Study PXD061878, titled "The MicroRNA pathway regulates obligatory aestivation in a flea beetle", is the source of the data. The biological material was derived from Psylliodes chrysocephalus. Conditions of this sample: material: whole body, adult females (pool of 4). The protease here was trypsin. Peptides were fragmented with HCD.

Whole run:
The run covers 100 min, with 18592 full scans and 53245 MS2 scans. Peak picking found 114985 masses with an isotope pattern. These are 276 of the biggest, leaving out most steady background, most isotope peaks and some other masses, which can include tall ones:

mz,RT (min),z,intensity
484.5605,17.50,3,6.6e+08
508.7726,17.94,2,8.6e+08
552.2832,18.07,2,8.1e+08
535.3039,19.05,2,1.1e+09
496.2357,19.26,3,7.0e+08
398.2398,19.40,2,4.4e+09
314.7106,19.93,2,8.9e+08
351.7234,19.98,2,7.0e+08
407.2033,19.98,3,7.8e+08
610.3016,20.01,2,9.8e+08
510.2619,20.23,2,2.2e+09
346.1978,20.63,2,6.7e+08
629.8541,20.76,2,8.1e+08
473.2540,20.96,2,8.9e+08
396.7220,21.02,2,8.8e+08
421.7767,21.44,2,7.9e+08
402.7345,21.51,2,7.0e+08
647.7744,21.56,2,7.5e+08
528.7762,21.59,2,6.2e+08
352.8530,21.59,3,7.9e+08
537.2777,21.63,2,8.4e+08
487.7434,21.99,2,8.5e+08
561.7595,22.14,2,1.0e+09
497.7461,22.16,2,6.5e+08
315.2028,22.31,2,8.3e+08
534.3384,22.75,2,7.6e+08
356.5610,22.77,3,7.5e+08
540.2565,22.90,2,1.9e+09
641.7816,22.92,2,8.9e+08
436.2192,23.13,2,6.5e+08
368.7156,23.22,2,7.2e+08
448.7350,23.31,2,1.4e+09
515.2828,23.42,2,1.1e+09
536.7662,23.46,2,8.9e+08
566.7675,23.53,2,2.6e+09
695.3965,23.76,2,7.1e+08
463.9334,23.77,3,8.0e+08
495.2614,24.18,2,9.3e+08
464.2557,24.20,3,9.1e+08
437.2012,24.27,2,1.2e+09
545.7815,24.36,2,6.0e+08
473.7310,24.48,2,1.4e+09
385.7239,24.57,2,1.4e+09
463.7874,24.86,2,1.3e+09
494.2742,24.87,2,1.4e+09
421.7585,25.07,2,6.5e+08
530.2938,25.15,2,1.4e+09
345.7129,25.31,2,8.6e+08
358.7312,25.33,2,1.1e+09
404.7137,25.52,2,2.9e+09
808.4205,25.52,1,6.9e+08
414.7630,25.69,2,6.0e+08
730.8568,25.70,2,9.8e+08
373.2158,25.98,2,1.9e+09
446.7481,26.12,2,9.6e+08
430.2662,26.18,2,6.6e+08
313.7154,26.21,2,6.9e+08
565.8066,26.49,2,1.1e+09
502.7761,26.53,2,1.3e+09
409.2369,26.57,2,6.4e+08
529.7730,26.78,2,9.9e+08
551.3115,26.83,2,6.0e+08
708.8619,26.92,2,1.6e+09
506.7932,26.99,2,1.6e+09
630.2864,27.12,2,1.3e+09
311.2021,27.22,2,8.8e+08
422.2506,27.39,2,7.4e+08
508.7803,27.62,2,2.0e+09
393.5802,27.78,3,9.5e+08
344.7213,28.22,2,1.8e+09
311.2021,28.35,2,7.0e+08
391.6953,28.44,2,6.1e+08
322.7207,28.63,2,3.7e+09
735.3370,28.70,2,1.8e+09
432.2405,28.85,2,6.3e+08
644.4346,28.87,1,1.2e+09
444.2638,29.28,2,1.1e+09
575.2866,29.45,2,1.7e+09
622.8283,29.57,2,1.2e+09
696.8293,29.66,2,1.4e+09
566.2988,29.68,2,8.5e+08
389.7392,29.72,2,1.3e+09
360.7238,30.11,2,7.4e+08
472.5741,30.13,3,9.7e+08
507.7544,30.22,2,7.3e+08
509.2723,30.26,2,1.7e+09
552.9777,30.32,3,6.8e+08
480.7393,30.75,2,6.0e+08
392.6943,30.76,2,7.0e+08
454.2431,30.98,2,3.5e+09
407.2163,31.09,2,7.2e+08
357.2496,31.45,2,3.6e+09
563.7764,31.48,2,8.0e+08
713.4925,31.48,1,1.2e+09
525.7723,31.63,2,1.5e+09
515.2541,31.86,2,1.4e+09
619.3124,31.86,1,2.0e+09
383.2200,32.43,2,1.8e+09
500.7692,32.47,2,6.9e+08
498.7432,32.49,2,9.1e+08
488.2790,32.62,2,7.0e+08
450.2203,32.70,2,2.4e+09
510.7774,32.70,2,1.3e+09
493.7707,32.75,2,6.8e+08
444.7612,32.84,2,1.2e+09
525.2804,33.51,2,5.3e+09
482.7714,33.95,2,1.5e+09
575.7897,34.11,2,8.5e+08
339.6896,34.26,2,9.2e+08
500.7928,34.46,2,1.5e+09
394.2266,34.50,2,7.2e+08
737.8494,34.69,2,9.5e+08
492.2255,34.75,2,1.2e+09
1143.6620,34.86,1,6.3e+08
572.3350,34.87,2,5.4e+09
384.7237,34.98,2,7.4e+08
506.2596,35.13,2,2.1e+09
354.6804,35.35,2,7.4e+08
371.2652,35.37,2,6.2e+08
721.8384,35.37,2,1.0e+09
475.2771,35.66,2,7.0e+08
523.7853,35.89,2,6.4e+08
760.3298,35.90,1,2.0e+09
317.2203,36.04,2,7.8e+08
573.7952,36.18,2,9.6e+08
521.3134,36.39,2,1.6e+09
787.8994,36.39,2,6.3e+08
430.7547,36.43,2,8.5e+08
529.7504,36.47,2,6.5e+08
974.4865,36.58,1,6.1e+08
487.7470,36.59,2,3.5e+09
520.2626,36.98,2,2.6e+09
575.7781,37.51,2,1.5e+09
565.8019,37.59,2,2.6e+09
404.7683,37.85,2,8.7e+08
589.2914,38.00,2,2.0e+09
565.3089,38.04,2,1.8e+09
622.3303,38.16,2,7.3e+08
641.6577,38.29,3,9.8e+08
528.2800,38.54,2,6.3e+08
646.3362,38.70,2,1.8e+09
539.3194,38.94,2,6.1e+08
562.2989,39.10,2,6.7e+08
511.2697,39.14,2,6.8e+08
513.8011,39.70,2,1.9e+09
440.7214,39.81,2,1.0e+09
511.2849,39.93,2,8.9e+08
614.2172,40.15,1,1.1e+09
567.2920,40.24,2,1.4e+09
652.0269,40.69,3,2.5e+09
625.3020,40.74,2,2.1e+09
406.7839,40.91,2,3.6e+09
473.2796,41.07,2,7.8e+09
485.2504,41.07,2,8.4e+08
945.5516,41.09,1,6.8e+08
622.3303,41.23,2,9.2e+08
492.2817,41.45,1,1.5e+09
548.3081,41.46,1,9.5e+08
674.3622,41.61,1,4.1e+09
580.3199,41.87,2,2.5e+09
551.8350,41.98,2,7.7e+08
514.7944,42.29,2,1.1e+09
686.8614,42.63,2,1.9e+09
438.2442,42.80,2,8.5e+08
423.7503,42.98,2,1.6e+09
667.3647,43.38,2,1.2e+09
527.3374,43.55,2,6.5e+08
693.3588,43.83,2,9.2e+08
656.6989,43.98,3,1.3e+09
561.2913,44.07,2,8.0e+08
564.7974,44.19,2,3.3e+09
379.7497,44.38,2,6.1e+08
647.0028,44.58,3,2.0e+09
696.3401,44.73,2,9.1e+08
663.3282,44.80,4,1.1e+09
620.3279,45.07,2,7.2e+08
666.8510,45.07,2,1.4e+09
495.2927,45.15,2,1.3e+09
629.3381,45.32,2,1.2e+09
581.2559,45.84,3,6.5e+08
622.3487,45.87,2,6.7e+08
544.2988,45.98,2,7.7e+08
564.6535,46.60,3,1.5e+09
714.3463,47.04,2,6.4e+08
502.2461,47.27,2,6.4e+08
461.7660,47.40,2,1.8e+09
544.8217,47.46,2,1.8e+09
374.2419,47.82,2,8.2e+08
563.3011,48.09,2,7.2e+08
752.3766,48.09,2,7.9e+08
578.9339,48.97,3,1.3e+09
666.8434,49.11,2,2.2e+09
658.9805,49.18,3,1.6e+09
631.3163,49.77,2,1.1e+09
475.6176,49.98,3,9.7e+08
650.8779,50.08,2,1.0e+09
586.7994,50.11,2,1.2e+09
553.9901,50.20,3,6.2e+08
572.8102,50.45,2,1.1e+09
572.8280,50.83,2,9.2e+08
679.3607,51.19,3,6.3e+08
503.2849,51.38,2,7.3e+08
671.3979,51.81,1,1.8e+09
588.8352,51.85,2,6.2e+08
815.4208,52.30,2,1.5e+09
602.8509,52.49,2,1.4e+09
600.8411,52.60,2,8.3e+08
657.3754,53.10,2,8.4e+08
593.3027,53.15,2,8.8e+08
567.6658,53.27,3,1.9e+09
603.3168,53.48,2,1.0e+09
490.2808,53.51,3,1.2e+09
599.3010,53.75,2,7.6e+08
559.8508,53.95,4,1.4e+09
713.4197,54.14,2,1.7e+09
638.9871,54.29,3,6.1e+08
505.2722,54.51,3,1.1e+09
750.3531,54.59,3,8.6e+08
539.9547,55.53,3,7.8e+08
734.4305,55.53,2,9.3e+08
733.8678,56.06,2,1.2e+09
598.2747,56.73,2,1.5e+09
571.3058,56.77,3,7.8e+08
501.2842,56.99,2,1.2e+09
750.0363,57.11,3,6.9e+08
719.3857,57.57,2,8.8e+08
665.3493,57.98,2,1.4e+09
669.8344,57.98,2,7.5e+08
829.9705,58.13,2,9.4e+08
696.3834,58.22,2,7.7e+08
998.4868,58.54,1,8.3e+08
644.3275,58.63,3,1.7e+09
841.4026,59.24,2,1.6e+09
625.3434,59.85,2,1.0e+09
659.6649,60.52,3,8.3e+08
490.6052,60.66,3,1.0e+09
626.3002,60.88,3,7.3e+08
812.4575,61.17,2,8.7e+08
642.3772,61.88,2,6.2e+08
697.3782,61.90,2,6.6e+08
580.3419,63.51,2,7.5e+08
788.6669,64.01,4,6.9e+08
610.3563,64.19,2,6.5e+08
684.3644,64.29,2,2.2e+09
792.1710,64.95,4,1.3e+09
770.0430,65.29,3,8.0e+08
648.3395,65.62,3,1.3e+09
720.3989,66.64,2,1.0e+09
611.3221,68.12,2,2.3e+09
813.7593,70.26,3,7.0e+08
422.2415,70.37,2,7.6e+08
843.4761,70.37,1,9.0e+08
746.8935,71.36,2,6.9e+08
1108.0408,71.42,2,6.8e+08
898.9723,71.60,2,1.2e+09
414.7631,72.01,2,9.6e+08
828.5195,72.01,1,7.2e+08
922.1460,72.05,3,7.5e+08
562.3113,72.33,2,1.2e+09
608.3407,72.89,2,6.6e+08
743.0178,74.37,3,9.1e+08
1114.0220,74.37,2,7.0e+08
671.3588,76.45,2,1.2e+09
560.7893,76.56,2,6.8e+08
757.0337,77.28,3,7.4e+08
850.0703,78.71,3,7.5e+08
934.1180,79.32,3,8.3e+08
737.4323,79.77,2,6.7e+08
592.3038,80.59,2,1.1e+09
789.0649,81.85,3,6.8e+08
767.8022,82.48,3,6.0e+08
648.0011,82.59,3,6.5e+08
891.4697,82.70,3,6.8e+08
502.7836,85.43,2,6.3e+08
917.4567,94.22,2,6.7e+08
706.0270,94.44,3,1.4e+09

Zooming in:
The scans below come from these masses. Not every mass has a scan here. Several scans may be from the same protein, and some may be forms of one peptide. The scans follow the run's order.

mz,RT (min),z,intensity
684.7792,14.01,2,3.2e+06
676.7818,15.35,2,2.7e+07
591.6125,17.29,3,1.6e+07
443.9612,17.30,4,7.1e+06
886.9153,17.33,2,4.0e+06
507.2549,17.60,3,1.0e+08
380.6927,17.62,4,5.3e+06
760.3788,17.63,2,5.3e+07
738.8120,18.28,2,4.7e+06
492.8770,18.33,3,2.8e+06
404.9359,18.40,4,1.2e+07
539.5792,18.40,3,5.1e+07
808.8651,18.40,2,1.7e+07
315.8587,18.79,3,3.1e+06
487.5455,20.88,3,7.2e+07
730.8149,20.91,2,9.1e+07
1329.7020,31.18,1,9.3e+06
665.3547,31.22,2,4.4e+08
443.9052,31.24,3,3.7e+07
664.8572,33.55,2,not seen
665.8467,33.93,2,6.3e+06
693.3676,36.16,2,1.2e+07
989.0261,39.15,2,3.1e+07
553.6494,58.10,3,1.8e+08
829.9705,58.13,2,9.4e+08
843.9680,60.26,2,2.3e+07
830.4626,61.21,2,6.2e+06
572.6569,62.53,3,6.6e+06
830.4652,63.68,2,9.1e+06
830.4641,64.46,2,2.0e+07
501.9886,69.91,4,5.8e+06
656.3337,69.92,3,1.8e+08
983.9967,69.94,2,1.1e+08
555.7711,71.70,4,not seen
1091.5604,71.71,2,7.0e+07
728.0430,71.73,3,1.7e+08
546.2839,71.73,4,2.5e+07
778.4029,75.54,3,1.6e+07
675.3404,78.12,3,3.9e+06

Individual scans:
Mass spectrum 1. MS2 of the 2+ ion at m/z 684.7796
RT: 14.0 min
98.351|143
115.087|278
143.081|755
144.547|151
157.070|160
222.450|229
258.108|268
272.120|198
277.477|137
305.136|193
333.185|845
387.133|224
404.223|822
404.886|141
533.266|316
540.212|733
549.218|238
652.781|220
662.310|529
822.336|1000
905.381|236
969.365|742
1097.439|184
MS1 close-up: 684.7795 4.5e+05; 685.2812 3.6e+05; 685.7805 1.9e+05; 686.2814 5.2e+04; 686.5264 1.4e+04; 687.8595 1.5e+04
Fragment assignments:
y3 +GTR 333.185
y4 +A 404.223
y5 +E 533.266
y6 +E 662.310
y7 +C(+57.02) 822.336
y8 +M(+15.99) 969.365
y9 +Q 1097.439
y9++ 549.218
b2 +AA 143.081
b3 +E 272.120
y9-H2O++ 540.212
a2 115.087
precursor-CH4SO++ 652.781
int EQ 258.108
Assignment: AAEQM(+15.99)C(+57.02)EEAGTR
Probability correct: 0.99

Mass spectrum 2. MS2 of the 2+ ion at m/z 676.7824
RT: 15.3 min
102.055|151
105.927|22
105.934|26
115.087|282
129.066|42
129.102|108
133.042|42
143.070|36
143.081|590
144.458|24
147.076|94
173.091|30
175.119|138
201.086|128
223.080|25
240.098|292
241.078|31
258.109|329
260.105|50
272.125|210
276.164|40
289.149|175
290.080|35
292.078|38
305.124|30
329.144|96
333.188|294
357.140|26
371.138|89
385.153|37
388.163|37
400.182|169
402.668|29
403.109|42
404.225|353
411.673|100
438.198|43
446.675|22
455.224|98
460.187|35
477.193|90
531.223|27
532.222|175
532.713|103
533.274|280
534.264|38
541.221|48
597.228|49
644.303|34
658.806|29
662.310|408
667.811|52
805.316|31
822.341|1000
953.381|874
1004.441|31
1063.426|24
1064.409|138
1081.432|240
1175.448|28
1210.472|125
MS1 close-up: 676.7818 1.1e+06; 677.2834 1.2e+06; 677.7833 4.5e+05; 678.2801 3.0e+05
Compared with scan 1, the neutral mass is about 15.99 Da lighter. Shared peaks include scan 1's b2, b3, y3, y4, y6 and y7. Shifted by that mass, divided by the ion's charge: scan 1's y8 to 953.381, y9 to 1081.432, y9++ to 541.221.
Fragment assignments:
y1 +R 175.119
y2 +T 276.164
y3 +G 333.188
y4 +A 404.225
y6 +EE 662.310
y7 +C(+57.02) 822.341
y7++ 411.673
y8 +M 953.381
y8++ 477.193
y9 +Q 1081.432
y9++ 541.221
y10 +E 1210.472
b2 +AA 143.081
b3 +E 272.125
b4 +Q 400.182
b5 +M 531.223
y6-H2O 644.303
y7-NH3 805.316
y7-H2O++ 402.668
y9-H2O 1063.426
y9-NH3 1064.409
y9-H2O++ 532.222
y9-NH3++ 532.713
y10-NH3++ 597.228
a2 115.087
int AG 129.066
int AE-CO 173.091
int AE 201.086
int EQ-H2O 240.098
int EQ 258.109
int QM 260.105
int C(+57.02)E 290.080
int MC(+57.02) 292.078
int AEQ 329.144
int AEQM 460.187
Imm-E 102.055
Imm-C(cam) 133.042
Assignment: AAEQMC(+57.02)EEAGTR
Probability correct: 0.99

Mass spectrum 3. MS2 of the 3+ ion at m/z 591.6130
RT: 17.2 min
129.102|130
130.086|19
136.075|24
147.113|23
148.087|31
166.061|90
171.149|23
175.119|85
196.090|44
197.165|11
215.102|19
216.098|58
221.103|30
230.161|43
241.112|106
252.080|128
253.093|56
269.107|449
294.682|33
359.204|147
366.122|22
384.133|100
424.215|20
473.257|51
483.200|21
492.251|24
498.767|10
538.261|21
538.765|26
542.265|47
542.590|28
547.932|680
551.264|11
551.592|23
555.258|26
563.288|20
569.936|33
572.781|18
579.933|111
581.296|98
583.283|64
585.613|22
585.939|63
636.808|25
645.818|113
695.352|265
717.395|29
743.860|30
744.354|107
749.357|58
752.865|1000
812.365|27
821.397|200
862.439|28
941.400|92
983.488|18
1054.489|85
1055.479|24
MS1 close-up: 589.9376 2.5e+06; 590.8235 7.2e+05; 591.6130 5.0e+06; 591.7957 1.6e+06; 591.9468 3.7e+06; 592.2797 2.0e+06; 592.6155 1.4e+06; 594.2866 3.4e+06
Fragment assignments:
y1 +R 175.119
y3++ +KR 230.161
y4++ +E 294.682
y5 +E 717.395
y5++ 359.204
y7++ +LD 473.257
y9++ +SE 581.296
y10++ +E 645.818
y11++ +V 695.352
y12++ +D 752.865
y13++ +H 821.397
y13+++ 547.932
b2 +MH 269.107
b3 +D 384.133
b4 +V 483.200
b8 941.400
y9-NH3++ 572.781
y10-H2O++ 636.808
y12-H2O++ 743.860
y12-NH3++ 744.354
b3-H2O 366.122
a2 241.112
precursor-H2O+++ 585.613
precursor-NH3+++ 585.939
int DV 215.102
int HD 253.093
Assignment: MHDVESELDEEKRR
Probability correct: 0.99
Another precursor seems to contribute: KLEQEMGGYK (2+, m/z 591.80): y1 147.113, y4 424.215, y5 555.258, y7 812.365, y9 1054.489

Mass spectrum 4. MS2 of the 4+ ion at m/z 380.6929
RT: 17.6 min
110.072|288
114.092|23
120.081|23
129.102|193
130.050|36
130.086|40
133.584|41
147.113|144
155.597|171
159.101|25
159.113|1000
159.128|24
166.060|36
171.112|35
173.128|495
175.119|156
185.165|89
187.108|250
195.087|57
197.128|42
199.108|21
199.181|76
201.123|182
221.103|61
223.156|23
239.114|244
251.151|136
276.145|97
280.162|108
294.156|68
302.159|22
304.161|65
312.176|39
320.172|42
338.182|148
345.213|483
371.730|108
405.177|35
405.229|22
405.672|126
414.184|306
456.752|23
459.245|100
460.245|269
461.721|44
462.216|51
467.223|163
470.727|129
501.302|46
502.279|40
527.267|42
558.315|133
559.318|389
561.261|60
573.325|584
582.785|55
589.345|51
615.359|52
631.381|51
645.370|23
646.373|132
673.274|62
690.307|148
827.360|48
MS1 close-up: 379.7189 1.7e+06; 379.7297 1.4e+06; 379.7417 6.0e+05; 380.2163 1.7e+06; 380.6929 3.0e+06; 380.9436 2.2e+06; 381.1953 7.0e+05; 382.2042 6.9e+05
Fragment assignments:
y1 +R 175.119
y2 +E 304.161
y4 +EQ 561.261
y5 +E 690.307
y6 +H 827.360
y6++ 414.184
y7++ +L 470.727
y8++ +I 527.267
b2 +HT 239.114
b3 +V 338.182
b4 +E 467.223
y5-NH3 673.274
y6-H2O++ 405.177
y6-NH3++ 405.672
y7-H2O++ 461.721
y7-NH3++ 462.216
y9-H2O++ 582.785
b2-H2O 221.103
b3-H2O 320.172
Imm-H 110.072
Assignment: HTVEILHEEQER
Probability correct: 0.99

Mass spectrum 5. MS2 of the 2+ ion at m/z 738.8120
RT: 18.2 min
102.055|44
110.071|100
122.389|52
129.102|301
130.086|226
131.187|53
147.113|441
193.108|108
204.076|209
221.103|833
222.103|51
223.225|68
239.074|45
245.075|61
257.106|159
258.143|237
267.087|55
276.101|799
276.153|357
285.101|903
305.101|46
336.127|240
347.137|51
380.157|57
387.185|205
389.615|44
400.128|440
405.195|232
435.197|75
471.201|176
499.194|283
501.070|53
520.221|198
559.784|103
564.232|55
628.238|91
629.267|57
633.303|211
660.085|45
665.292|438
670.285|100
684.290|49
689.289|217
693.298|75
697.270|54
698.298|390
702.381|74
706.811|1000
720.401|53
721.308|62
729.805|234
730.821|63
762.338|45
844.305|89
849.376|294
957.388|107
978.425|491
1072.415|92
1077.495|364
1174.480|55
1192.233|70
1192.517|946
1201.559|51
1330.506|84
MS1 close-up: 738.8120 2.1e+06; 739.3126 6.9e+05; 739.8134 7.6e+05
Fragment assignments:
y1 +K 147.113
y2 +E 276.153
y3 +E 405.195
y4 +D 520.221
y5 +L 633.303
y6 +E 762.338
y7 +S 849.376
y8 +E 978.425
y9 +V 1077.495
y10 +D 1192.517
y11++ +H 665.292
b2 +M(+15.99)H 285.101
b3 +D 400.128
b4 +V 499.194
b5 +E 628.238
b7 +SE 844.305
b8 +L 957.388
b9 +D 1072.415
b11 +EE 1330.506
y1-H2O 129.102
y1-NH3 130.086
y2-H2O 258.143
y3-H2O 387.185
y10-H2O 1174.480
b2-CH4SO 221.103
b2-H2O 267.087
b3-CH4SO 336.127
b4-CH4SO 435.197
b6-H2O 697.270
a2 257.106
a4 471.201
precursor-CH4SO++ 706.811
precursor-H2O++ 729.805
int DE 245.075
Imm-E 102.055
Imm-H 110.071
b2-CH4SO 13C 222.103
Assignment: M(+15.99)HDVESELDEEK
Probability correct: 0.99

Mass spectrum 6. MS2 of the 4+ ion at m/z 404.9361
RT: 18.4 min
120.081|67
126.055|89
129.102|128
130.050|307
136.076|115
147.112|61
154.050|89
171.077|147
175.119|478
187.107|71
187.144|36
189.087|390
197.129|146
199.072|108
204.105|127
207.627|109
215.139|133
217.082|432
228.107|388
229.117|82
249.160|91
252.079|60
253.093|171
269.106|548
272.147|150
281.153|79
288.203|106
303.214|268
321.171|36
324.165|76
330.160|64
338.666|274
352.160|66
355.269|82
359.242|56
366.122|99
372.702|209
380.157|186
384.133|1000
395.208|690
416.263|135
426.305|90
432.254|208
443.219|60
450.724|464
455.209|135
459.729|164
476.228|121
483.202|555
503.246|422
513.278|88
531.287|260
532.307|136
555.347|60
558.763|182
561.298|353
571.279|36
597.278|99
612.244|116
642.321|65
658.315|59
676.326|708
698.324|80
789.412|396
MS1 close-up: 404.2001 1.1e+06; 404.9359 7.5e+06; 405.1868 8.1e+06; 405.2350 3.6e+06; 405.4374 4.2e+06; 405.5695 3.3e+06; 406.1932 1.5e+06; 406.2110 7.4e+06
Relative to scan 3, this peptide measures about 156.10 Da lighter. Recurring here: that scan's b2, b3, b4 and y1. Moved by the same mass, divided by the ion's charge: that scan's y5 to 561.298 (y4 here), y5++ to 281.153 (y4++ here), y7++ to 395.208 (y6++ here), y9++ to 503.246 (y8++ here).
Fragment assignments:
y1 +R 175.119
y2 +K 303.214
y3 +E 432.254
y4 +E 561.298
y4++ 281.153
y5 +D 676.326
y5++ 338.666
y6 +L 789.412
y6++ 395.208
y7++ +E 459.729
y8++ +S 503.246
b2 +MH 269.106
b3 +D 384.133
b4 +V 483.202
b5 +E 612.244
y3-H2O++ 207.627
y4-H2O++ 272.147
y5-H2O 658.315
y7-H2O++ 450.724
y9-H2O++ 558.763
b3-H2O 366.122
a4 455.209
int ES-CO 189.087
int ES-H2O 199.072
int ES 217.082
int VE 229.117
int HD 253.093
int HDV 352.160
Assignment: MHDVESELDEEKR
Probability correct: 0.99

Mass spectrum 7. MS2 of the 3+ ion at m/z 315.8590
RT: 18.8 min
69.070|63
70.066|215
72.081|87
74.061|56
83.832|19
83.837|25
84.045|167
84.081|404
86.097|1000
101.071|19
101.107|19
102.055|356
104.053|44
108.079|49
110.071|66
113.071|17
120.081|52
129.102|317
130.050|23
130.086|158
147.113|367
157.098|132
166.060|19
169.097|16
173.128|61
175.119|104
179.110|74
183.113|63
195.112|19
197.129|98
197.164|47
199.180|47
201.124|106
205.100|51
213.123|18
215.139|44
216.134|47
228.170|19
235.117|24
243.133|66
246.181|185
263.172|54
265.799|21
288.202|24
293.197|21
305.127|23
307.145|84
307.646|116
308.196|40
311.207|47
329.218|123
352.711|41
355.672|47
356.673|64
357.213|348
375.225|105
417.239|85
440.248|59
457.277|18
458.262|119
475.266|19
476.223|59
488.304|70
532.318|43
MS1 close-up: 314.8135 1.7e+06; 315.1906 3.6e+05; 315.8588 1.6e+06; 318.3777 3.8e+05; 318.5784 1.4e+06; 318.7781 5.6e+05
Fragment assignments:
y1 +K 147.113
y1++ 74.061
y2 +V 246.181
y3 +E 375.225
y4 +L 488.304
b2 +IS 201.124
b3 +K 329.218
b4 +E 458.262
y1-H2O 129.102
y1-NH3 130.086
y2-H2O 228.170
y3-H2O 357.213
y3-H2O++ 179.110
b2-H2O 183.113
b3-H2O 311.207
b4-H2O 440.248
a2 173.128
int EL-CO 215.139
int SK 216.134
int EL 243.133
Imm-V 72.081
Imm-E-H2O 84.045
Imm-K-NH3 84.081
Imm-L/I 86.097
Imm-K 101.107
Imm-E 102.055
Assignment: ISKELEVK
Probability correct: 0.45
Competing matches: KSLEIEVK - 0.45

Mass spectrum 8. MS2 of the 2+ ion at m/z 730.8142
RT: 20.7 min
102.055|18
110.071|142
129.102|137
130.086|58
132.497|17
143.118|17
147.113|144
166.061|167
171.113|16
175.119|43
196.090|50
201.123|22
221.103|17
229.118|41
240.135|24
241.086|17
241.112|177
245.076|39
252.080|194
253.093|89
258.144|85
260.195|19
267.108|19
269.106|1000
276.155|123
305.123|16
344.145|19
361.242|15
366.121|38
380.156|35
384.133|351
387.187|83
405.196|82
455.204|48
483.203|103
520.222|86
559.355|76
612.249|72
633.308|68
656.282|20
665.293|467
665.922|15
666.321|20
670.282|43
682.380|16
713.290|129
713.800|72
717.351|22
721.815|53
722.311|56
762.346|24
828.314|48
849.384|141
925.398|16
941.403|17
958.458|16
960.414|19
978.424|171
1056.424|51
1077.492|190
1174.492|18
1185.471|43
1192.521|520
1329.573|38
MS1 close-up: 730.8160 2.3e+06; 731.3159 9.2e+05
Relative to scan 5, the neutral mass is about 16.00 Da lighter. Shared peaks include that scan's y4, y5, y6, y7, y8, y9, y10 and y11++. Shifted by that mass: that scan's b2 to 269.106, b3 to 384.133, b4 to 483.203, b5 to 612.249, b7 to 828.314.
Fragment assignments:
y1 +K 147.113
y2 +E 276.155
y3 +E 405.196
y4 +D 520.222
y5 +L 633.308
y6 +E 762.346
y7 +S 849.384
y8 +E 978.424
y9 +V 1077.492
y10 +D 1192.521
y11 +H 1329.573
y11++ 665.293
b2 +MH 269.106
b3 +D 384.133
b4 +V 483.203
b5 +E 612.249
b7 +SE 828.314
b8 +L 941.403
b9 +D 1056.424
b10 +E 1185.471
y1-H2O 129.102
y1-NH3 130.086
y2-H2O 258.144
y3-H2O 387.187
y8-H2O 960.414
y11-H2O++ 656.282
b3-H2O 366.121
a2 241.112
a4 455.204
precursor-H2O++ 721.815
int VE-CO 201.123
int VE 229.118
int DE 245.076
int HD 253.093
int DVE 344.145
Imm-E 102.055
Imm-H 110.071
precursor-H2O++ 13C 722.311
Assignment: MHDVESELDEEK
Probability correct: 0.99

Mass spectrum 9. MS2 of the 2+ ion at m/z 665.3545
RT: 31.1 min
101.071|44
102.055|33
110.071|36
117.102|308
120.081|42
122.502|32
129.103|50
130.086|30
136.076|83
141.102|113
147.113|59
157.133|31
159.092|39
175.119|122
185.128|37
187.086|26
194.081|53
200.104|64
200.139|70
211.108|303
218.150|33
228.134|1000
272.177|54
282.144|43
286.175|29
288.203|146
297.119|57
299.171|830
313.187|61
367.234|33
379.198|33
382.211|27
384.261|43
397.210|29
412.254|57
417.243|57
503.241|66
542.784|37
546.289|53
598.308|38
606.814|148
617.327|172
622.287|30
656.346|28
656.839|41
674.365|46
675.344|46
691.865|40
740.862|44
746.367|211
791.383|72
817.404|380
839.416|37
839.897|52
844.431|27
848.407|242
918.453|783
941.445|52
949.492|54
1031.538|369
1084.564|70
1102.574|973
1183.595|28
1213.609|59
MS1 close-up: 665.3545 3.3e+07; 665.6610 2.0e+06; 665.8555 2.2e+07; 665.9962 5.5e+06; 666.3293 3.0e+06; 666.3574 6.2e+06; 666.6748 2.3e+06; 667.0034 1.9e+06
Fragment assignments:
y1 +R 175.119
y2 +I 288.203
y3 +E 417.243
y4 +E 546.289
y5 +A 617.327
y6 +E 746.367
y7 +A 817.404
y8 +T 918.453
y9 +L 1031.538
y10 +A 1102.574
b2 +VQ 228.134
b3 +A 299.171
b4 +L 412.254
y10-H2O 1084.564
y10-H2O++ 542.784
y11-NH3 1213.609
y11-H2O++ 606.814
b2-NH3 211.108
b3-NH3 282.144
a2 200.139
a4 384.261
precursor-H2O++ 656.346
precursor-NH3++ 656.839
int AL-CO 157.133
int AL 185.128
int QA 200.104
int ALT 286.175
int QAL 313.187
Imm-Q 101.071
Imm-E 102.055
Assignment: VQALTAEAEEIR
Probability correct: 0.99

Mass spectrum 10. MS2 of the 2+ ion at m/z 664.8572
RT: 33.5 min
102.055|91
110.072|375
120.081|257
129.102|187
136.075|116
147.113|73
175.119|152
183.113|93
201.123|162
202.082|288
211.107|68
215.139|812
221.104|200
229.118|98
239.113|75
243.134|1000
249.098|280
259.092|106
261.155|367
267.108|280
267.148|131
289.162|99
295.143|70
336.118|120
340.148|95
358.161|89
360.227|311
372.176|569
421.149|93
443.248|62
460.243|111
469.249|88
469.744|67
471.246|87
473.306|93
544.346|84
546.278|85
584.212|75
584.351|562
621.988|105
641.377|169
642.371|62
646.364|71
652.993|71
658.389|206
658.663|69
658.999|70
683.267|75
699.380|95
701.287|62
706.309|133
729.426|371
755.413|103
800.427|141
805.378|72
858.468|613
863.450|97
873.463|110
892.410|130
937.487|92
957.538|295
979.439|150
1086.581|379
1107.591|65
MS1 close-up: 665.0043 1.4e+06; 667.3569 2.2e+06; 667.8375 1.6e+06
Fragment assignments:
y1 +K 147.113
y3 +GG 261.155
y4 +V 360.227
y5 +I 473.306
y6 +A 544.346
y7 +N 658.389
y8 +A 729.426
y9 +E 858.468
y10 +V 957.538
y11 +E 1086.581
b2 +LE 243.134
b3 +E 372.176
b4 +V 471.246
y1-H2O 129.102
a2 215.139
a4 443.248
int EV-CO 201.123
int EV-H2O 211.107
int EV 229.118
int EE 259.092
int EEV-H2O 340.148
int EEV 358.161
Imm-E 102.055
Assignment: LEEVEANAIVGGK
Probability correct: 0.99
Another precursor seems to contribute: SNFSSVC(+57.02)WAGGR (2+, m/z 664.30): y1 175.119, b2 202.082, y3 289.162, y5 546.278, y6 706.309, y7 805.378, y8 892.410, y9 979.439

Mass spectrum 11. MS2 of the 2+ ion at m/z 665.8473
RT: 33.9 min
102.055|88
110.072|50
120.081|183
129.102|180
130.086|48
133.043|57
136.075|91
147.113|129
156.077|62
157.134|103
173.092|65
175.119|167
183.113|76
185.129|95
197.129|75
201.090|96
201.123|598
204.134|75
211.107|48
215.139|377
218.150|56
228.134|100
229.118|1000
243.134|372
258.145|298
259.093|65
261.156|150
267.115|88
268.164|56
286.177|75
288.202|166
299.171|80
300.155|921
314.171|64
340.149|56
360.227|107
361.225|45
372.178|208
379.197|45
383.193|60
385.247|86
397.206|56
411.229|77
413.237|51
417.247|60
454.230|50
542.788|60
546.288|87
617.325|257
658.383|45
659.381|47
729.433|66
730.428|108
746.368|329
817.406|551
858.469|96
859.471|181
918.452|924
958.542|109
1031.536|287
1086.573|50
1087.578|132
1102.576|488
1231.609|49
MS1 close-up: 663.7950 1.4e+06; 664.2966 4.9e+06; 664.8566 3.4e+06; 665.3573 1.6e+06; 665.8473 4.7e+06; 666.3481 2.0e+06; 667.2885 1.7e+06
Compared with scan 9, the neutral mass is about 0.99 Da heavier. Shared peaks include that scan's y3, y4, y5, y6, y7, y8, y9 and y10. Moved by the same mass: that scan's b2 to 229.118, b3 to 300.155, b4 to 413.237.
Fragment assignments:
y1 +R 175.119
y2 +I 288.202
y3 +E 417.247
y4 +E 546.288
y5 +A 617.325
y6 +E 746.368
y7 +A 817.406
y8 +T 918.452
y9 +L 1031.536
y10 +A 1102.576
y11 +Q(+0.98) 1231.609
b2 +VQ(+0.98) 229.118
b3 +A 300.155
b4 +L 413.237
y10-H2O++ 542.788
b2-H2O 211.107
a2 201.123
a4 385.247
int AL-CO 157.134
int TA 173.092
int AL 185.129
int LT-H2O 197.129
int LT 215.139
int EI 243.134
int EE 259.093
int ALT-H2O 268.164
int ALT 286.177
int Q(+0.98)AL 314.171
int EEI 372.178
Imm-E 102.055
Assignment: VQ(+0.98)ALTAEAEEIR
Probability correct: 0.99

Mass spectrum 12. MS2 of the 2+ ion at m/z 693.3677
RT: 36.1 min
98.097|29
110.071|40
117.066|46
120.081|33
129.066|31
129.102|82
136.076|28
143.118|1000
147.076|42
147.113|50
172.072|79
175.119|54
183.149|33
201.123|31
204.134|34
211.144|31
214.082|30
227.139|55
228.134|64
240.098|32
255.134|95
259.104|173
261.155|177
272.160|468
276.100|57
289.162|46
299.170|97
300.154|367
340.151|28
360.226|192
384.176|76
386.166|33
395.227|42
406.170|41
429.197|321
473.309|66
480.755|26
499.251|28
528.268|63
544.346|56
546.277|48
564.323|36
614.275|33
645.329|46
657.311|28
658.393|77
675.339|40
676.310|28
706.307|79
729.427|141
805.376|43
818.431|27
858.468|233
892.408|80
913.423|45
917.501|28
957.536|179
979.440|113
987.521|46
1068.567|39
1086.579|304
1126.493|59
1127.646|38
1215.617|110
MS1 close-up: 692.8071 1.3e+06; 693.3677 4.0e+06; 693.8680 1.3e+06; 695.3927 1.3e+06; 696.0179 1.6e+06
Against scan 10, this peptide measures about 57.02 Da heavier. The peaks in common include that scan's y4, y5, y6, y7, y8, y9, y10 and y11. Moved by the same mass: scan 10's b2 to 300.154, b3 to 429.197, b4 to 528.268.
Fragment assignments:
y1 +K 147.113
y2 +G 204.134
y3 +G 261.155
y4 +V 360.226
y5 +I 473.309
y6 +A 544.346
y7 +N 658.393
y8 +A 729.427
y9 +E 858.468
y10 +V 957.536
y11 +E 1086.579
y12 +E 1215.617
b2 +(+57.02)-LE 300.154
b3 +E 429.197
b4 +V 528.268
b5 +E 657.311
b8 +ANA 913.423
y1-H2O 129.102
y11-H2O 1068.567
a1 143.118
a2 272.160
int NAI 299.170
int EANA 386.166
Assignment: (+57.02)-LEEVEANAIVGGK
Probability correct: 0.80
Competing matches: none of these - 0.20

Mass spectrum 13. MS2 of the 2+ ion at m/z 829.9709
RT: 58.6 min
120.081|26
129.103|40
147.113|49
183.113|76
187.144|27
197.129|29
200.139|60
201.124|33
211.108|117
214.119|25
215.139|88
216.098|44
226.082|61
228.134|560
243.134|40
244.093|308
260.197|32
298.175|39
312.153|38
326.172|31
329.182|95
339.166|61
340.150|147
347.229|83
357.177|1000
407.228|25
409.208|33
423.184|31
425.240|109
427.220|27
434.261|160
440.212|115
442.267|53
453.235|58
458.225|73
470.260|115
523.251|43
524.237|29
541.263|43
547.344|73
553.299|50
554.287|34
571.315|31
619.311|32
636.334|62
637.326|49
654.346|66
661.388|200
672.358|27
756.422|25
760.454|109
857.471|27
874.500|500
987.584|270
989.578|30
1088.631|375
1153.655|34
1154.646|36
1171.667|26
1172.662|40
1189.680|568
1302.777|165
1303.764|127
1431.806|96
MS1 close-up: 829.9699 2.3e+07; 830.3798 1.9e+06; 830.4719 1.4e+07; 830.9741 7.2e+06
Fragment assignments:
y1 +K 147.113
y2 +I 260.197
y3 +S 347.229
y4 +S 434.261
y5 +L 547.344
y6 +N 661.388
y7 +V 760.454
y8 +N 874.500
y9 +I 987.584
y10 +T 1088.631
y11 +T 1189.680
y13 +EL 1431.806
b2 +IN 228.134
b3 +E 357.177
b4 +L 470.260
b6 +TT 672.358
y1-H2O 129.103
y8-NH3 857.471
y11-H2O 1171.667
y11-NH3 1172.662
b2-NH3 211.108
b3-H2O 339.166
b3-NH3 340.150
b4-NH3 453.235
b5-H2O 553.299
b5-NH3 554.287
b6-H2O 654.346
a2 200.139
a3 329.182
a4 442.267
int LS-H2O 183.113
int LT-CO 187.144
int LT-H2O 197.129
int LS 201.124
int NV 214.119
int LT 215.139
int NE-CO 216.098
int NE-H2O 226.082
int EL 243.134
int NE 244.093
int NELT 458.225
Assignment: INELTTINVNLSSIK
Probability correct: 0.99

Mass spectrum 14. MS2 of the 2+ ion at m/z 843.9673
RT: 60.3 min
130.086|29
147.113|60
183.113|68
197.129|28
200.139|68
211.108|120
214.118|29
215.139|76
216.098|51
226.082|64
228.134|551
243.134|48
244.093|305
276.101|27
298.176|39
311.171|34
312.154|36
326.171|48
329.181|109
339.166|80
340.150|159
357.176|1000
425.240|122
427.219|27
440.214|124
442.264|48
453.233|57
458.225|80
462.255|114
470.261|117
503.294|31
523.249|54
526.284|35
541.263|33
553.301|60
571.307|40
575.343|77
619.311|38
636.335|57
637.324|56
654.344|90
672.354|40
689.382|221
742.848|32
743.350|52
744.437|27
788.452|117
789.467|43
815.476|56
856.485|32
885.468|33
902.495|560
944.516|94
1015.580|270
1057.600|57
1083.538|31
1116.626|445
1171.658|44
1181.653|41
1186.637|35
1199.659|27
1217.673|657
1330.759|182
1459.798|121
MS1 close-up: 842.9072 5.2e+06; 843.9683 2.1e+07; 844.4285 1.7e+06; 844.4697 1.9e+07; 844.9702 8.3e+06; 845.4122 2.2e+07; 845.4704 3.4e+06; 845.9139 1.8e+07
Fragment assignments:
y1 +K 147.113
y4 +S(+27.99)SI 462.255
y5 +L 575.343
y6 +N 689.382
y7 +V 788.452
y8 +N 902.495
y9 +I 1015.580
y10 +T 1116.626
y11 +T 1217.673
y12 +L 1330.759
y13 +E 1459.798
b2 +IN 228.134
b3 +E 357.176
b4 +L 470.261
b5 +T 571.307
b6 +T 672.354
y1-NH3 130.086
y8-NH3 885.468
y11-H2O 1199.659
b2-NH3 211.108
b3-H2O 339.166
b3-NH3 340.150
b4-NH3 453.233
b5-H2O 553.301
b6-H2O 654.344
a2 200.139
a3 329.181
a4 442.264
int LT-H2O 197.129
int NV 214.118
int LT 215.139
int NE-CO 216.098
int NE-H2O 226.082
int EL 243.134
int NE 244.093
int NELT 458.225
Assignment: INELTTINVNLS(+27.99)SIK
Probability correct: 0.45
Competing matches: INELTTINVNLSS(+27.99)IK - 0.45

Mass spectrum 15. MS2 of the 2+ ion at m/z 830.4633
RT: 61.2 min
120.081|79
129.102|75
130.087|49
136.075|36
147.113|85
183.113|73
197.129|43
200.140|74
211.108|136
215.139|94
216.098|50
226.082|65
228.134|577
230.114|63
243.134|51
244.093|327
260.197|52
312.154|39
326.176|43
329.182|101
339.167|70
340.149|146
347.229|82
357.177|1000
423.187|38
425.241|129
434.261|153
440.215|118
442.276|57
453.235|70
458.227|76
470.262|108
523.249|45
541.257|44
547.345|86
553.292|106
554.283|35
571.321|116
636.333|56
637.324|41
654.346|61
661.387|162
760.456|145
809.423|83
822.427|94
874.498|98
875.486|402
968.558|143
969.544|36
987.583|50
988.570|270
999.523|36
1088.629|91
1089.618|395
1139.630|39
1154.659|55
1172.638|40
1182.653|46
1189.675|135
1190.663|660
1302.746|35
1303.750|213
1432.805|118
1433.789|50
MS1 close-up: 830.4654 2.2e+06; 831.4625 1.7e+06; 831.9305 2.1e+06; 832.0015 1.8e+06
Relative to scan 13, the neutral mass is about 0.98 Da heavier. The peaks in common include scan 13's b4, y1, y2, y3, y4, y5, y6 and y7. Moved by the same mass: scan 13's y8 to 875.486, y9 to 988.570, y10 to 1089.618, y11 to 1190.663.
Fragment assignments:
y1 +K 147.113
y2 +I 260.197
y3 +S 347.229
y4 +S 434.261
y5 +L 547.345
y6 +N 661.387
y7 +V 760.456
y8 +N(+0.98) 875.486
y9 +I 988.570
y10 +T 1089.618
y11 +T 1190.663
y12 +L 1303.750
b2 +IN 228.134
b3 +E 357.177
b4 +L 470.262
y1-H2O 129.102
y1-NH3 130.087
b2-NH3 211.108
b3-H2O 339.167
b3-NH3 340.149
b4-NH3 453.235
b5-NH3 554.283
b6-H2O 654.346
a2 200.140
a3 329.182
int LT-H2O 197.129
int LT 215.139
int NE-CO 216.098
int NE-H2O 226.082
int EL 243.134
int NE 244.093
int NELT 458.227
Assignment: INELTTIN(+0.98)VNLSSIK
Probability correct: 0.99

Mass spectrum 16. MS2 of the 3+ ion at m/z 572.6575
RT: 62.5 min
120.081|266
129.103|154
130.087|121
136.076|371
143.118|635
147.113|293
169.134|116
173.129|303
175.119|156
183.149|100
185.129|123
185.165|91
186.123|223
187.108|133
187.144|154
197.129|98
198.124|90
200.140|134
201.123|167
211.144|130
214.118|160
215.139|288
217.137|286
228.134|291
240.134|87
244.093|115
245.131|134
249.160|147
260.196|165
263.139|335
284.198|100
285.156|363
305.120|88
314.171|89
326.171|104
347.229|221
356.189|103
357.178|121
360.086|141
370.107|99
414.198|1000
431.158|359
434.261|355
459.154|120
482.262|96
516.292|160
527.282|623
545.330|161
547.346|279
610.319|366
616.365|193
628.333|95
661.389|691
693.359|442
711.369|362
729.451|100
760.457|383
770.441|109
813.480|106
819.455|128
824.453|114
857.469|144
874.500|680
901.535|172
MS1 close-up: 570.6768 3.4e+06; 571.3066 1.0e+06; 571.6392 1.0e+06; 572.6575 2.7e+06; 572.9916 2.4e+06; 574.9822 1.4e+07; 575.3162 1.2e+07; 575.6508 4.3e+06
Against scan 13, the neutral mass is about 57.02 Da heavier. The peaks in common include that scan's y1, y2, y3, y4, y5, y6, y7 and y8. Moved by the same mass: scan 13's b2 to 285.156, b3 to 414.198, b4 to 527.282.
Fragment assignments:
y1 +K 147.113
y2 +I 260.196
y3 +S 347.229
y4 +S 434.261
y5 +L 547.346
y6 +N 661.389
y7 +V 760.457
y8 +N 874.500
b2 +(+57.02)-IN 285.156
b3 +E 414.198
b4 +L 527.282
b5 +T 628.333
y1-H2O 129.103
y1-NH3 130.087
y8-NH3 857.469
b5-H2O 610.319
b6-H2O 711.369
b7-H2O 824.453
a1 143.118
int LS-CO 173.129
int NV-CO 186.123
int LT-CO 187.144
int LT-H2O 197.129
int IN-CO 200.140
int LS 201.123
int NV 214.118
int LT 215.139
int IN 228.134
int NE 244.093
int NEL 357.178
Assignment: (+57.02)-INELTTINVNLSSIK
Probability correct: 0.75
Competing matches: none of these - 0.25

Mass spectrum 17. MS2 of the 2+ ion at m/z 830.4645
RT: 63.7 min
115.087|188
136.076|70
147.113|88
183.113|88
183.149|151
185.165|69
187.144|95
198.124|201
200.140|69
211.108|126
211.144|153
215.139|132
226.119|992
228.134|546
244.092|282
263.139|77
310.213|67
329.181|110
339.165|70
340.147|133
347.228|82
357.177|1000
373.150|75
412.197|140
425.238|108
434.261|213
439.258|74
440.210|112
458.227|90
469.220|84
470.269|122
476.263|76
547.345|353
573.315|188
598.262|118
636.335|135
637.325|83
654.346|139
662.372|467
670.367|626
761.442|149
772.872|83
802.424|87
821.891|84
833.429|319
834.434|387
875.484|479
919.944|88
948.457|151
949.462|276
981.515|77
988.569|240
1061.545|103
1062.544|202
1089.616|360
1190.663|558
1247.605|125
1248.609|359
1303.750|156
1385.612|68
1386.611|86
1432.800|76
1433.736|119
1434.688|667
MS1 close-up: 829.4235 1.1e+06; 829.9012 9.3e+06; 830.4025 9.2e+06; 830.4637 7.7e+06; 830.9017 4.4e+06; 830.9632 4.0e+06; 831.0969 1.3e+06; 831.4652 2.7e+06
Same precursor as scan 15, but 2 min later. A modification may sit on another residue here, which would move the fragments between the two sites. The peaks in common include that scan's y3, y4, y5, y8, y9, y10, y11 and y12.
Fragment assignments:
y1 +K 147.113
y3 +SI 347.228
y4 +S 434.261
y5 +L 547.345
y6 +N(+0.98) 662.372
y7 +V 761.442
y8 +N 875.484
y9 +I 988.569
y10 +T 1089.616
y11 +T 1190.663
y12 +L 1303.750
y13 +E 1432.800
b2 +IN 228.134
b3 +E 357.177
b2-NH3 211.108
b3-H2O 339.165
b3-NH3 340.147
b6-H2O 654.346
a2 200.140
a3 329.181
int LT-CO 187.144
int LT 215.139
int NE 244.092
int NELT 458.227
Assignment: INELTTINVN(+0.98)LSSIK
Probability correct: 0.99

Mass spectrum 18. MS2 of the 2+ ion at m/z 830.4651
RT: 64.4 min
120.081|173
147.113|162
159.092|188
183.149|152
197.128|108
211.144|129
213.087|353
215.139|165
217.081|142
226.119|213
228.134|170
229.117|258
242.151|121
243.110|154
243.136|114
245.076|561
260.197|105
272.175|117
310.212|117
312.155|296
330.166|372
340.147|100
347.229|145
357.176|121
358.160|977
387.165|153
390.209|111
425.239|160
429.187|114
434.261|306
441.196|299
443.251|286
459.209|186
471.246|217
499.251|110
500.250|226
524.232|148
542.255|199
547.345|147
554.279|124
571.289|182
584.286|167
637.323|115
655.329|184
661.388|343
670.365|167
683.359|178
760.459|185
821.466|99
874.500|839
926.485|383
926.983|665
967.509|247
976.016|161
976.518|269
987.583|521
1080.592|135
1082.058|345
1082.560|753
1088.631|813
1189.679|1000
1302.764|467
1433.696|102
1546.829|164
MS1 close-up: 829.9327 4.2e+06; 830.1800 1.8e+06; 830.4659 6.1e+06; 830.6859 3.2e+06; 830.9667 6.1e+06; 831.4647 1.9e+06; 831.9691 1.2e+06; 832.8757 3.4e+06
The same precursor as scan 17. A modification may sit on another residue here, which would move the fragments between the two sites. Shared peaks include that scan's y1, y3, y4 and y5.
Fragment assignments:
y1 +K 147.113
y2 +I 260.197
y3 +S 347.229
y4 +S 434.261
y5 +L 547.345
y6 +N 661.388
y7 +V 760.459
y8 +N 874.500
y9 +I 987.583
y10 +T 1088.631
y11 +T 1189.679
y12 +L 1302.764
y14 +N(+0.98)E 1546.829
b2 +IN(+0.98) 229.117
b3 +E 358.160
b4 +L 471.246
b3-H2O 340.147
b5-H2O 554.279
b6-H2O 655.329
a3 330.166
a4 443.251
int LT-H2O 197.128
int LT 215.139
int N(+0.98)E-CO 217.081
int IN 228.134
int EL 243.136
int N(+0.98)E 245.076
int N(+0.98)ELT 459.209
Assignment: IN(+0.98)ELTTINVNLSSIK
Probability correct: 0.98

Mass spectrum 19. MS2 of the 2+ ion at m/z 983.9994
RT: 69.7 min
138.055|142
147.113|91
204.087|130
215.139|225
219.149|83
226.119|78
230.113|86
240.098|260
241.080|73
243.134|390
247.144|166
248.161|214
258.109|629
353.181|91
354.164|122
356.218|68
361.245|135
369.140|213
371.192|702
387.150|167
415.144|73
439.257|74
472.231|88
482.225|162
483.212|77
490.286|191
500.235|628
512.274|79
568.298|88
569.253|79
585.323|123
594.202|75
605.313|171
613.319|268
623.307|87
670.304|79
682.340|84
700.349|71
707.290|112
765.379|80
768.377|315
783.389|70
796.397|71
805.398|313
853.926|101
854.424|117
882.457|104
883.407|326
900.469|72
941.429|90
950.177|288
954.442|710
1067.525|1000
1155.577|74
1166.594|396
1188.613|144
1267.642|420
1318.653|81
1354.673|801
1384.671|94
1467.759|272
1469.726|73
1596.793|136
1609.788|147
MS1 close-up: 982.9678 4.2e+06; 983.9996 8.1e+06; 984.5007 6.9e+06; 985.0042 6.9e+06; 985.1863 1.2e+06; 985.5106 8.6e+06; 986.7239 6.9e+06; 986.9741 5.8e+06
Fragment assignments:
y1 +K 147.113
y2 +T 248.161
y3 +I 361.245
y4 +E 490.286
y5 +D 605.313
y6 +Y 768.377
y7 +D 883.407
y8 +A 954.442
y9 +I 1067.525
y10 +V 1166.594
y11 +T 1267.642
y12 +S 1354.673
y13 +L 1467.759
y14 +E 1596.793
b2 +IE 243.134
b3 +Q 371.192
b4 +E 500.235
b5 +L 613.319
b6 +S 700.349
b8 +TV 900.469
y15-H2O++ 853.926
y15-NH3++ 854.424
b3-H2O 353.181
b3-NH3 354.164
b4-H2O 482.225
b4-NH3 483.212
b6-H2O 682.340
b7-H2O 783.389
b8-H2O 882.457
a2 215.139
a5 585.323
int EQ-CO 230.113
int EQ-H2O 240.098
int EQ 258.109
int EQE-H2O 369.140
int EQE 387.150
Assignment: IEQELSTVIADYDEITK
Probability correct: 0.99

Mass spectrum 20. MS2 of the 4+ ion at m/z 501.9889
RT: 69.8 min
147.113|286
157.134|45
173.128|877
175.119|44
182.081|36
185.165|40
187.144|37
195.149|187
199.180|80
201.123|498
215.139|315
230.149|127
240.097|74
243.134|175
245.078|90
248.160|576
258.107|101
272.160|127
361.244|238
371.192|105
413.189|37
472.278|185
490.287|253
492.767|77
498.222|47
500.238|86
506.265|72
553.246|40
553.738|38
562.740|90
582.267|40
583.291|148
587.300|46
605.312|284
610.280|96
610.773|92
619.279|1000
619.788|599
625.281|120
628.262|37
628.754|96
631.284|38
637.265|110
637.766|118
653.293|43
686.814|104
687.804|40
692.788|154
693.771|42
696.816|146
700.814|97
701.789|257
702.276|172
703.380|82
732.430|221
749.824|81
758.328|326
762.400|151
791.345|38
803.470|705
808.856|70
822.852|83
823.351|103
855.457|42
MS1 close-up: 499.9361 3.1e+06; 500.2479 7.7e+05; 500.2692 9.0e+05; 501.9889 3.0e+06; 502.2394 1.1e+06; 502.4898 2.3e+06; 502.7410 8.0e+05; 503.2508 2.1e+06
Compared with scan 19, the neutral mass is about 37.94 Da heavier. Recurring here: that scan's b2, b3, b4, y1, y2, y3, y4 and y5.
Fragment assignments:
y1 +K 147.113
y2 +T 248.160
y3 +I 361.244
y4 +E 490.287
y5 +D 605.312
y9++ 553.246
y11++ +TV 653.293
y12++ +S 696.816
b2 +IE 243.134
b3 +Q 371.192
b4 +E 500.238
y2-H2O 230.149
y4-H2O 472.278
y5-H2O 587.300
y12-H2O++ 687.804
a2 215.139
Assignment: IEQELSTVIADYDEITK plus a calcium ion in place of two protons (+37.947 Da), site not determined
Probability correct: 0.90

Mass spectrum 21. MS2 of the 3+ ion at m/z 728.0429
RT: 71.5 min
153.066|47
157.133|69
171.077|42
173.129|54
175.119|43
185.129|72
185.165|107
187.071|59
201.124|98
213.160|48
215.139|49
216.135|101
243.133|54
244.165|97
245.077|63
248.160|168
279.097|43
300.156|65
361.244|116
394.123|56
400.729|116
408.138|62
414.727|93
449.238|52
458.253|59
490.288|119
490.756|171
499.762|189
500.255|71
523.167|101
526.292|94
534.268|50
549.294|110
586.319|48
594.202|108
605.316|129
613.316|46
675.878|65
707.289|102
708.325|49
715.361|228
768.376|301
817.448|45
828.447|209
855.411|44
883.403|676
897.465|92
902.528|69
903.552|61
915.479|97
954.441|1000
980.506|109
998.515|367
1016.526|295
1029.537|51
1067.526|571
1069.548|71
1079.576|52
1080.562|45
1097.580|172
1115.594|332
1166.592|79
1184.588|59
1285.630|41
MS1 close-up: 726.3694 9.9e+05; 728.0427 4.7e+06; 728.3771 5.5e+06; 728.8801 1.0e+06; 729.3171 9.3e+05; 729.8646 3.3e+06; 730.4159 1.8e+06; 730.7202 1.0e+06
Compared with scan 19, this peptide measures about 215.12 Da heavier. Recurring here: that scan's y3, y4, y5, y6, y7, y8, y9 and y10. Shifted by that mass: that scan's b3 to 586.319 (b5 here), b4 to 715.361 (b6 here), b5 to 828.447 (b7 here), b6 to 915.479 (b8 here), b8 to 1115.594 (b10 here).
Fragment assignments:
y2 +TK 248.160
y3 +I 361.244
y4 +E 490.288
y5 +D 605.316
y6 +Y 768.376
y7 +D 883.403
y8 +A 954.441
y9 +I 1067.526
y9++ 534.268
y10 +V 1166.592
b2 +SK 216.135
b5 +IEQ 586.319
b6 +E 715.361
b7 +L 828.447
b7++ 414.727
b8 +S 915.479
b9 +T 1016.526
b10 +V 1115.594
b8-H2O 897.465
b8-H2O++ 449.238
b9-H2O 998.515
b9-H2O++ 499.762
b9-NH3++ 500.255
b10-H2O 1097.580
b10-H2O++ 549.294
int IA-CO 157.133
int LS-CO 173.129
int IA 185.129
int VI-CO 185.165
int AD 187.071
int LS 201.124
int VI 213.160
int IT 215.139
int IE 243.133
int DE 245.077
int DY 279.097
int IAD 300.156
int DYD 394.123
int YDE 408.138
int DYDE 523.167
Assignment: SKIEQELSTVIADYDEITK
Probability correct: 0.99

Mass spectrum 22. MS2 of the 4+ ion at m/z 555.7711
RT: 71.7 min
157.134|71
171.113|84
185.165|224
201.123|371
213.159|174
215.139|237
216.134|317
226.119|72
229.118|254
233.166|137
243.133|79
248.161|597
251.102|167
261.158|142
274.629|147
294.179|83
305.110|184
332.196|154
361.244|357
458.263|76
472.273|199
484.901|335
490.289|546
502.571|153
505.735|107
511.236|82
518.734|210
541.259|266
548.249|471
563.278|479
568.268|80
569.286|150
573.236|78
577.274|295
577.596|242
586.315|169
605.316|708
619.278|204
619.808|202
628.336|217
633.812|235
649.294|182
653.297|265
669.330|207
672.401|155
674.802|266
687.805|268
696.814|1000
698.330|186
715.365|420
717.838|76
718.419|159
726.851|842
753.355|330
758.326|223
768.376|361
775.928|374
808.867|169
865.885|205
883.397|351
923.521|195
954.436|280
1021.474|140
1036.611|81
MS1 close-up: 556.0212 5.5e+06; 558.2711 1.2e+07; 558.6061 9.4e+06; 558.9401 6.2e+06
Fragment assignments: no assignments
Assignment: no peptide assigned

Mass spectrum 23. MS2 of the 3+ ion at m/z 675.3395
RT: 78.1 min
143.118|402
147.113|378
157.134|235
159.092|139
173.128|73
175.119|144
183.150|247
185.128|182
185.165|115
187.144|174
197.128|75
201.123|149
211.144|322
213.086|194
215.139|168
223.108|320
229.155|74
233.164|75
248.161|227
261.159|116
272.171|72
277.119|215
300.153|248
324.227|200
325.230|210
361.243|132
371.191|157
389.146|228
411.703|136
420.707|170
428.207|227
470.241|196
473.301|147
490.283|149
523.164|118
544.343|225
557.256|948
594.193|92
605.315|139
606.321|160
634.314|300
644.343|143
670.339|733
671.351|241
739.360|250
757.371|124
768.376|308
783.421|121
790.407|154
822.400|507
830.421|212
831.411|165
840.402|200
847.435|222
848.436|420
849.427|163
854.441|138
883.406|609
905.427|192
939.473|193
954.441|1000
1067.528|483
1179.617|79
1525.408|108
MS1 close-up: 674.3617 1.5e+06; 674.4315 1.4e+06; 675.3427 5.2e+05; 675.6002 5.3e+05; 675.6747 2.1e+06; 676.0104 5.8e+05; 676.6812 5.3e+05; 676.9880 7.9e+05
Compared with scan 19, the neutral mass is about 57.01 Da heavier. The peaks in common include scan 19's y2, y3, y4, y5, y6, y7, y8 and y9. Moved by the same mass: that scan's b2 to 300.153, b3 to 428.207, b4 to 557.256, b5 to 670.339, b6 to 757.371.
Fragment assignments:
y1 +K 147.113
y2 +T 248.161
y3 +I 361.243
y4 +E 490.283
y5 +D 605.315
y6 +Y 768.376
y7 +D 883.406
y8 +A 954.441
y9 +I 1067.528
y11++ +TV 634.314
b2 +(+57.02)-IE 300.153
b3 +Q 428.207
b4 +E 557.256
b5 +L 670.339
b6 +S 757.371
b6-H2O 739.360
b7-H2O 840.402
b8-H2O 939.473
a1 143.118
int IA-CO 157.134
int LS-CO 173.128
int IA 185.128
int IT-CO 187.144
int IT-H2O 197.128
int LS 201.123
int IT 215.139
int QEL 371.191
int DYDE 523.164
Assignment: (+57.02)-IEQELSTVIADYDEITK
Probability correct: 0.75
Competing matches: none of these - 0.25

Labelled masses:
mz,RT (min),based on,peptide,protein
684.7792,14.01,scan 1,AAEQM(+15.99)C(+57.02)EEAGTR,Paramyosin (A0A9P0GES1)
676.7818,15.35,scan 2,AAEQMC(+57.02)EEAGTR,Paramyosin (A0A9P0GES1)
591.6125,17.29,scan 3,MHDVESELDEEKRR,Paramyosin (A0A9P0GES1)
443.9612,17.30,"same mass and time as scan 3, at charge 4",MHDVESELDEEKRR,Paramyosin (A0A9P0GES1)
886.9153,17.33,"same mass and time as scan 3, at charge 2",MHDVESELDEEKRR,Paramyosin (A0A9P0GES1)
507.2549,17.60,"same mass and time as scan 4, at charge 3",HTVEILHEEQER,Paramyosin (A0A9P0GES1)
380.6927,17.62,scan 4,HTVEILHEEQER,Paramyosin (A0A9P0GES1)
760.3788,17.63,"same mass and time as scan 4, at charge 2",HTVEILHEEQER,Paramyosin (A0A9P0GES1)
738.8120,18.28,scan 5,M(+15.99)HDVESELDEEK,Paramyosin (A0A9P0GES1)
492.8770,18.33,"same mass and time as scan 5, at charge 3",M(+15.99)HDVESELDEEK,Paramyosin (A0A9P0GES1)
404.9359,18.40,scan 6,MHDVESELDEEKR,Paramyosin (A0A9P0GES1)
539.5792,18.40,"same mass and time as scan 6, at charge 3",MHDVESELDEEKR,Paramyosin (A0A9P0GES1)
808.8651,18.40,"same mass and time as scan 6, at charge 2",MHDVESELDEEKR,Paramyosin (A0A9P0GES1)
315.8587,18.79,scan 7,ISKELEVK (only a guess),-
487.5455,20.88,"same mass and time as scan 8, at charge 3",MHDVESELDEEK,Paramyosin (A0A9P0GES1)
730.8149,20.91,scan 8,MHDVESELDEEK,Paramyosin (A0A9P0GES1)
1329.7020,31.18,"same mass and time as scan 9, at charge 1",VQALTAEAEEIR,Paramyosin (A0A9P0GES1)
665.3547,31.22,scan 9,VQALTAEAEEIR,Paramyosin (A0A9P0GES1)
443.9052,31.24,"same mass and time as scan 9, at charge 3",VQALTAEAEEIR,Paramyosin (A0A9P0GES1)
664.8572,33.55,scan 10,LEEVEANAIVGGK,Paramyosin (A0A9P0GES1)
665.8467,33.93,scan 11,VQ(+0.98)ALTAEAEEIR,Paramyosin (A0A9P0GES1)
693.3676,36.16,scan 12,(+57.02)-LEEVEANAIVGGK (uncertain),"Paramyosin (A0A9P0GES1), if the peptide is right"
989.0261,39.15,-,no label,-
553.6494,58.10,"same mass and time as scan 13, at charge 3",INELTTINVNLSSIK,Paramyosin (A0A9P0GES1)
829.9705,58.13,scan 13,INELTTINVNLSSIK,Paramyosin (A0A9P0GES1)
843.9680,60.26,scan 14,INELTTINVNLS(+27.99)SIK (site uncertain),Paramyosin (A0A9P0GES1)
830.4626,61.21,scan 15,INELTTIN(+0.98)VNLSSIK,Paramyosin (A0A9P0GES1)
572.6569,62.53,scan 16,(+57.02)-INELTTINVNLSSIK (uncertain),"Paramyosin (A0A9P0GES1), if the peptide is right"
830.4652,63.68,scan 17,INELTTINVN(+0.98)LSSIK,Paramyosin (A0A9P0GES1)
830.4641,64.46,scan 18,IN(+0.98)ELTTINVNLSSIK,Paramyosin (A0A9P0GES1)
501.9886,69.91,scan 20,IEQELSTVIADYDEITK with a calcium ion in place of two protons (+37.947 Da) (unlocalised),Paramyosin (A0A9P0GES1)
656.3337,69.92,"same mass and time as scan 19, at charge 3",IEQELSTVIADYDEITK,Paramyosin (A0A9P0GES1)
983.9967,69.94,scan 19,IEQELSTVIADYDEITK,Paramyosin (A0A9P0GES1)
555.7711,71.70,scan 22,no label,-
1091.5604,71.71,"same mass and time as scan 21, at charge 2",SKIEQELSTVIADYDEITK,Paramyosin (A0A9P0GES1)
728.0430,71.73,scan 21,SKIEQELSTVIADYDEITK,Paramyosin (A0A9P0GES1)
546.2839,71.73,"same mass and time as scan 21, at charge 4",SKIEQELSTVIADYDEITK,Paramyosin (A0A9P0GES1)
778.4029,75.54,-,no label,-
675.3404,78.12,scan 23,(+57.02)-IEQELSTVIADYDEITK (uncertain),"Paramyosin (A0A9P0GES1), if the peptide is right"

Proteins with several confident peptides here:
- Scans 1, 2, 3, 4, 5, 6, 8, 9, 10, 11, 13, 14, 15, 17, 18, 19, 20 and 21: 10 peptides of Paramyosin (PSYICH_LOCUS13448, A0A9P0GES1). These scans cover residues 607-618, 630-675, 693-704, 726-738 and 748-761 of its 878 residues. Scans 12, 16 and 23 may belong here too.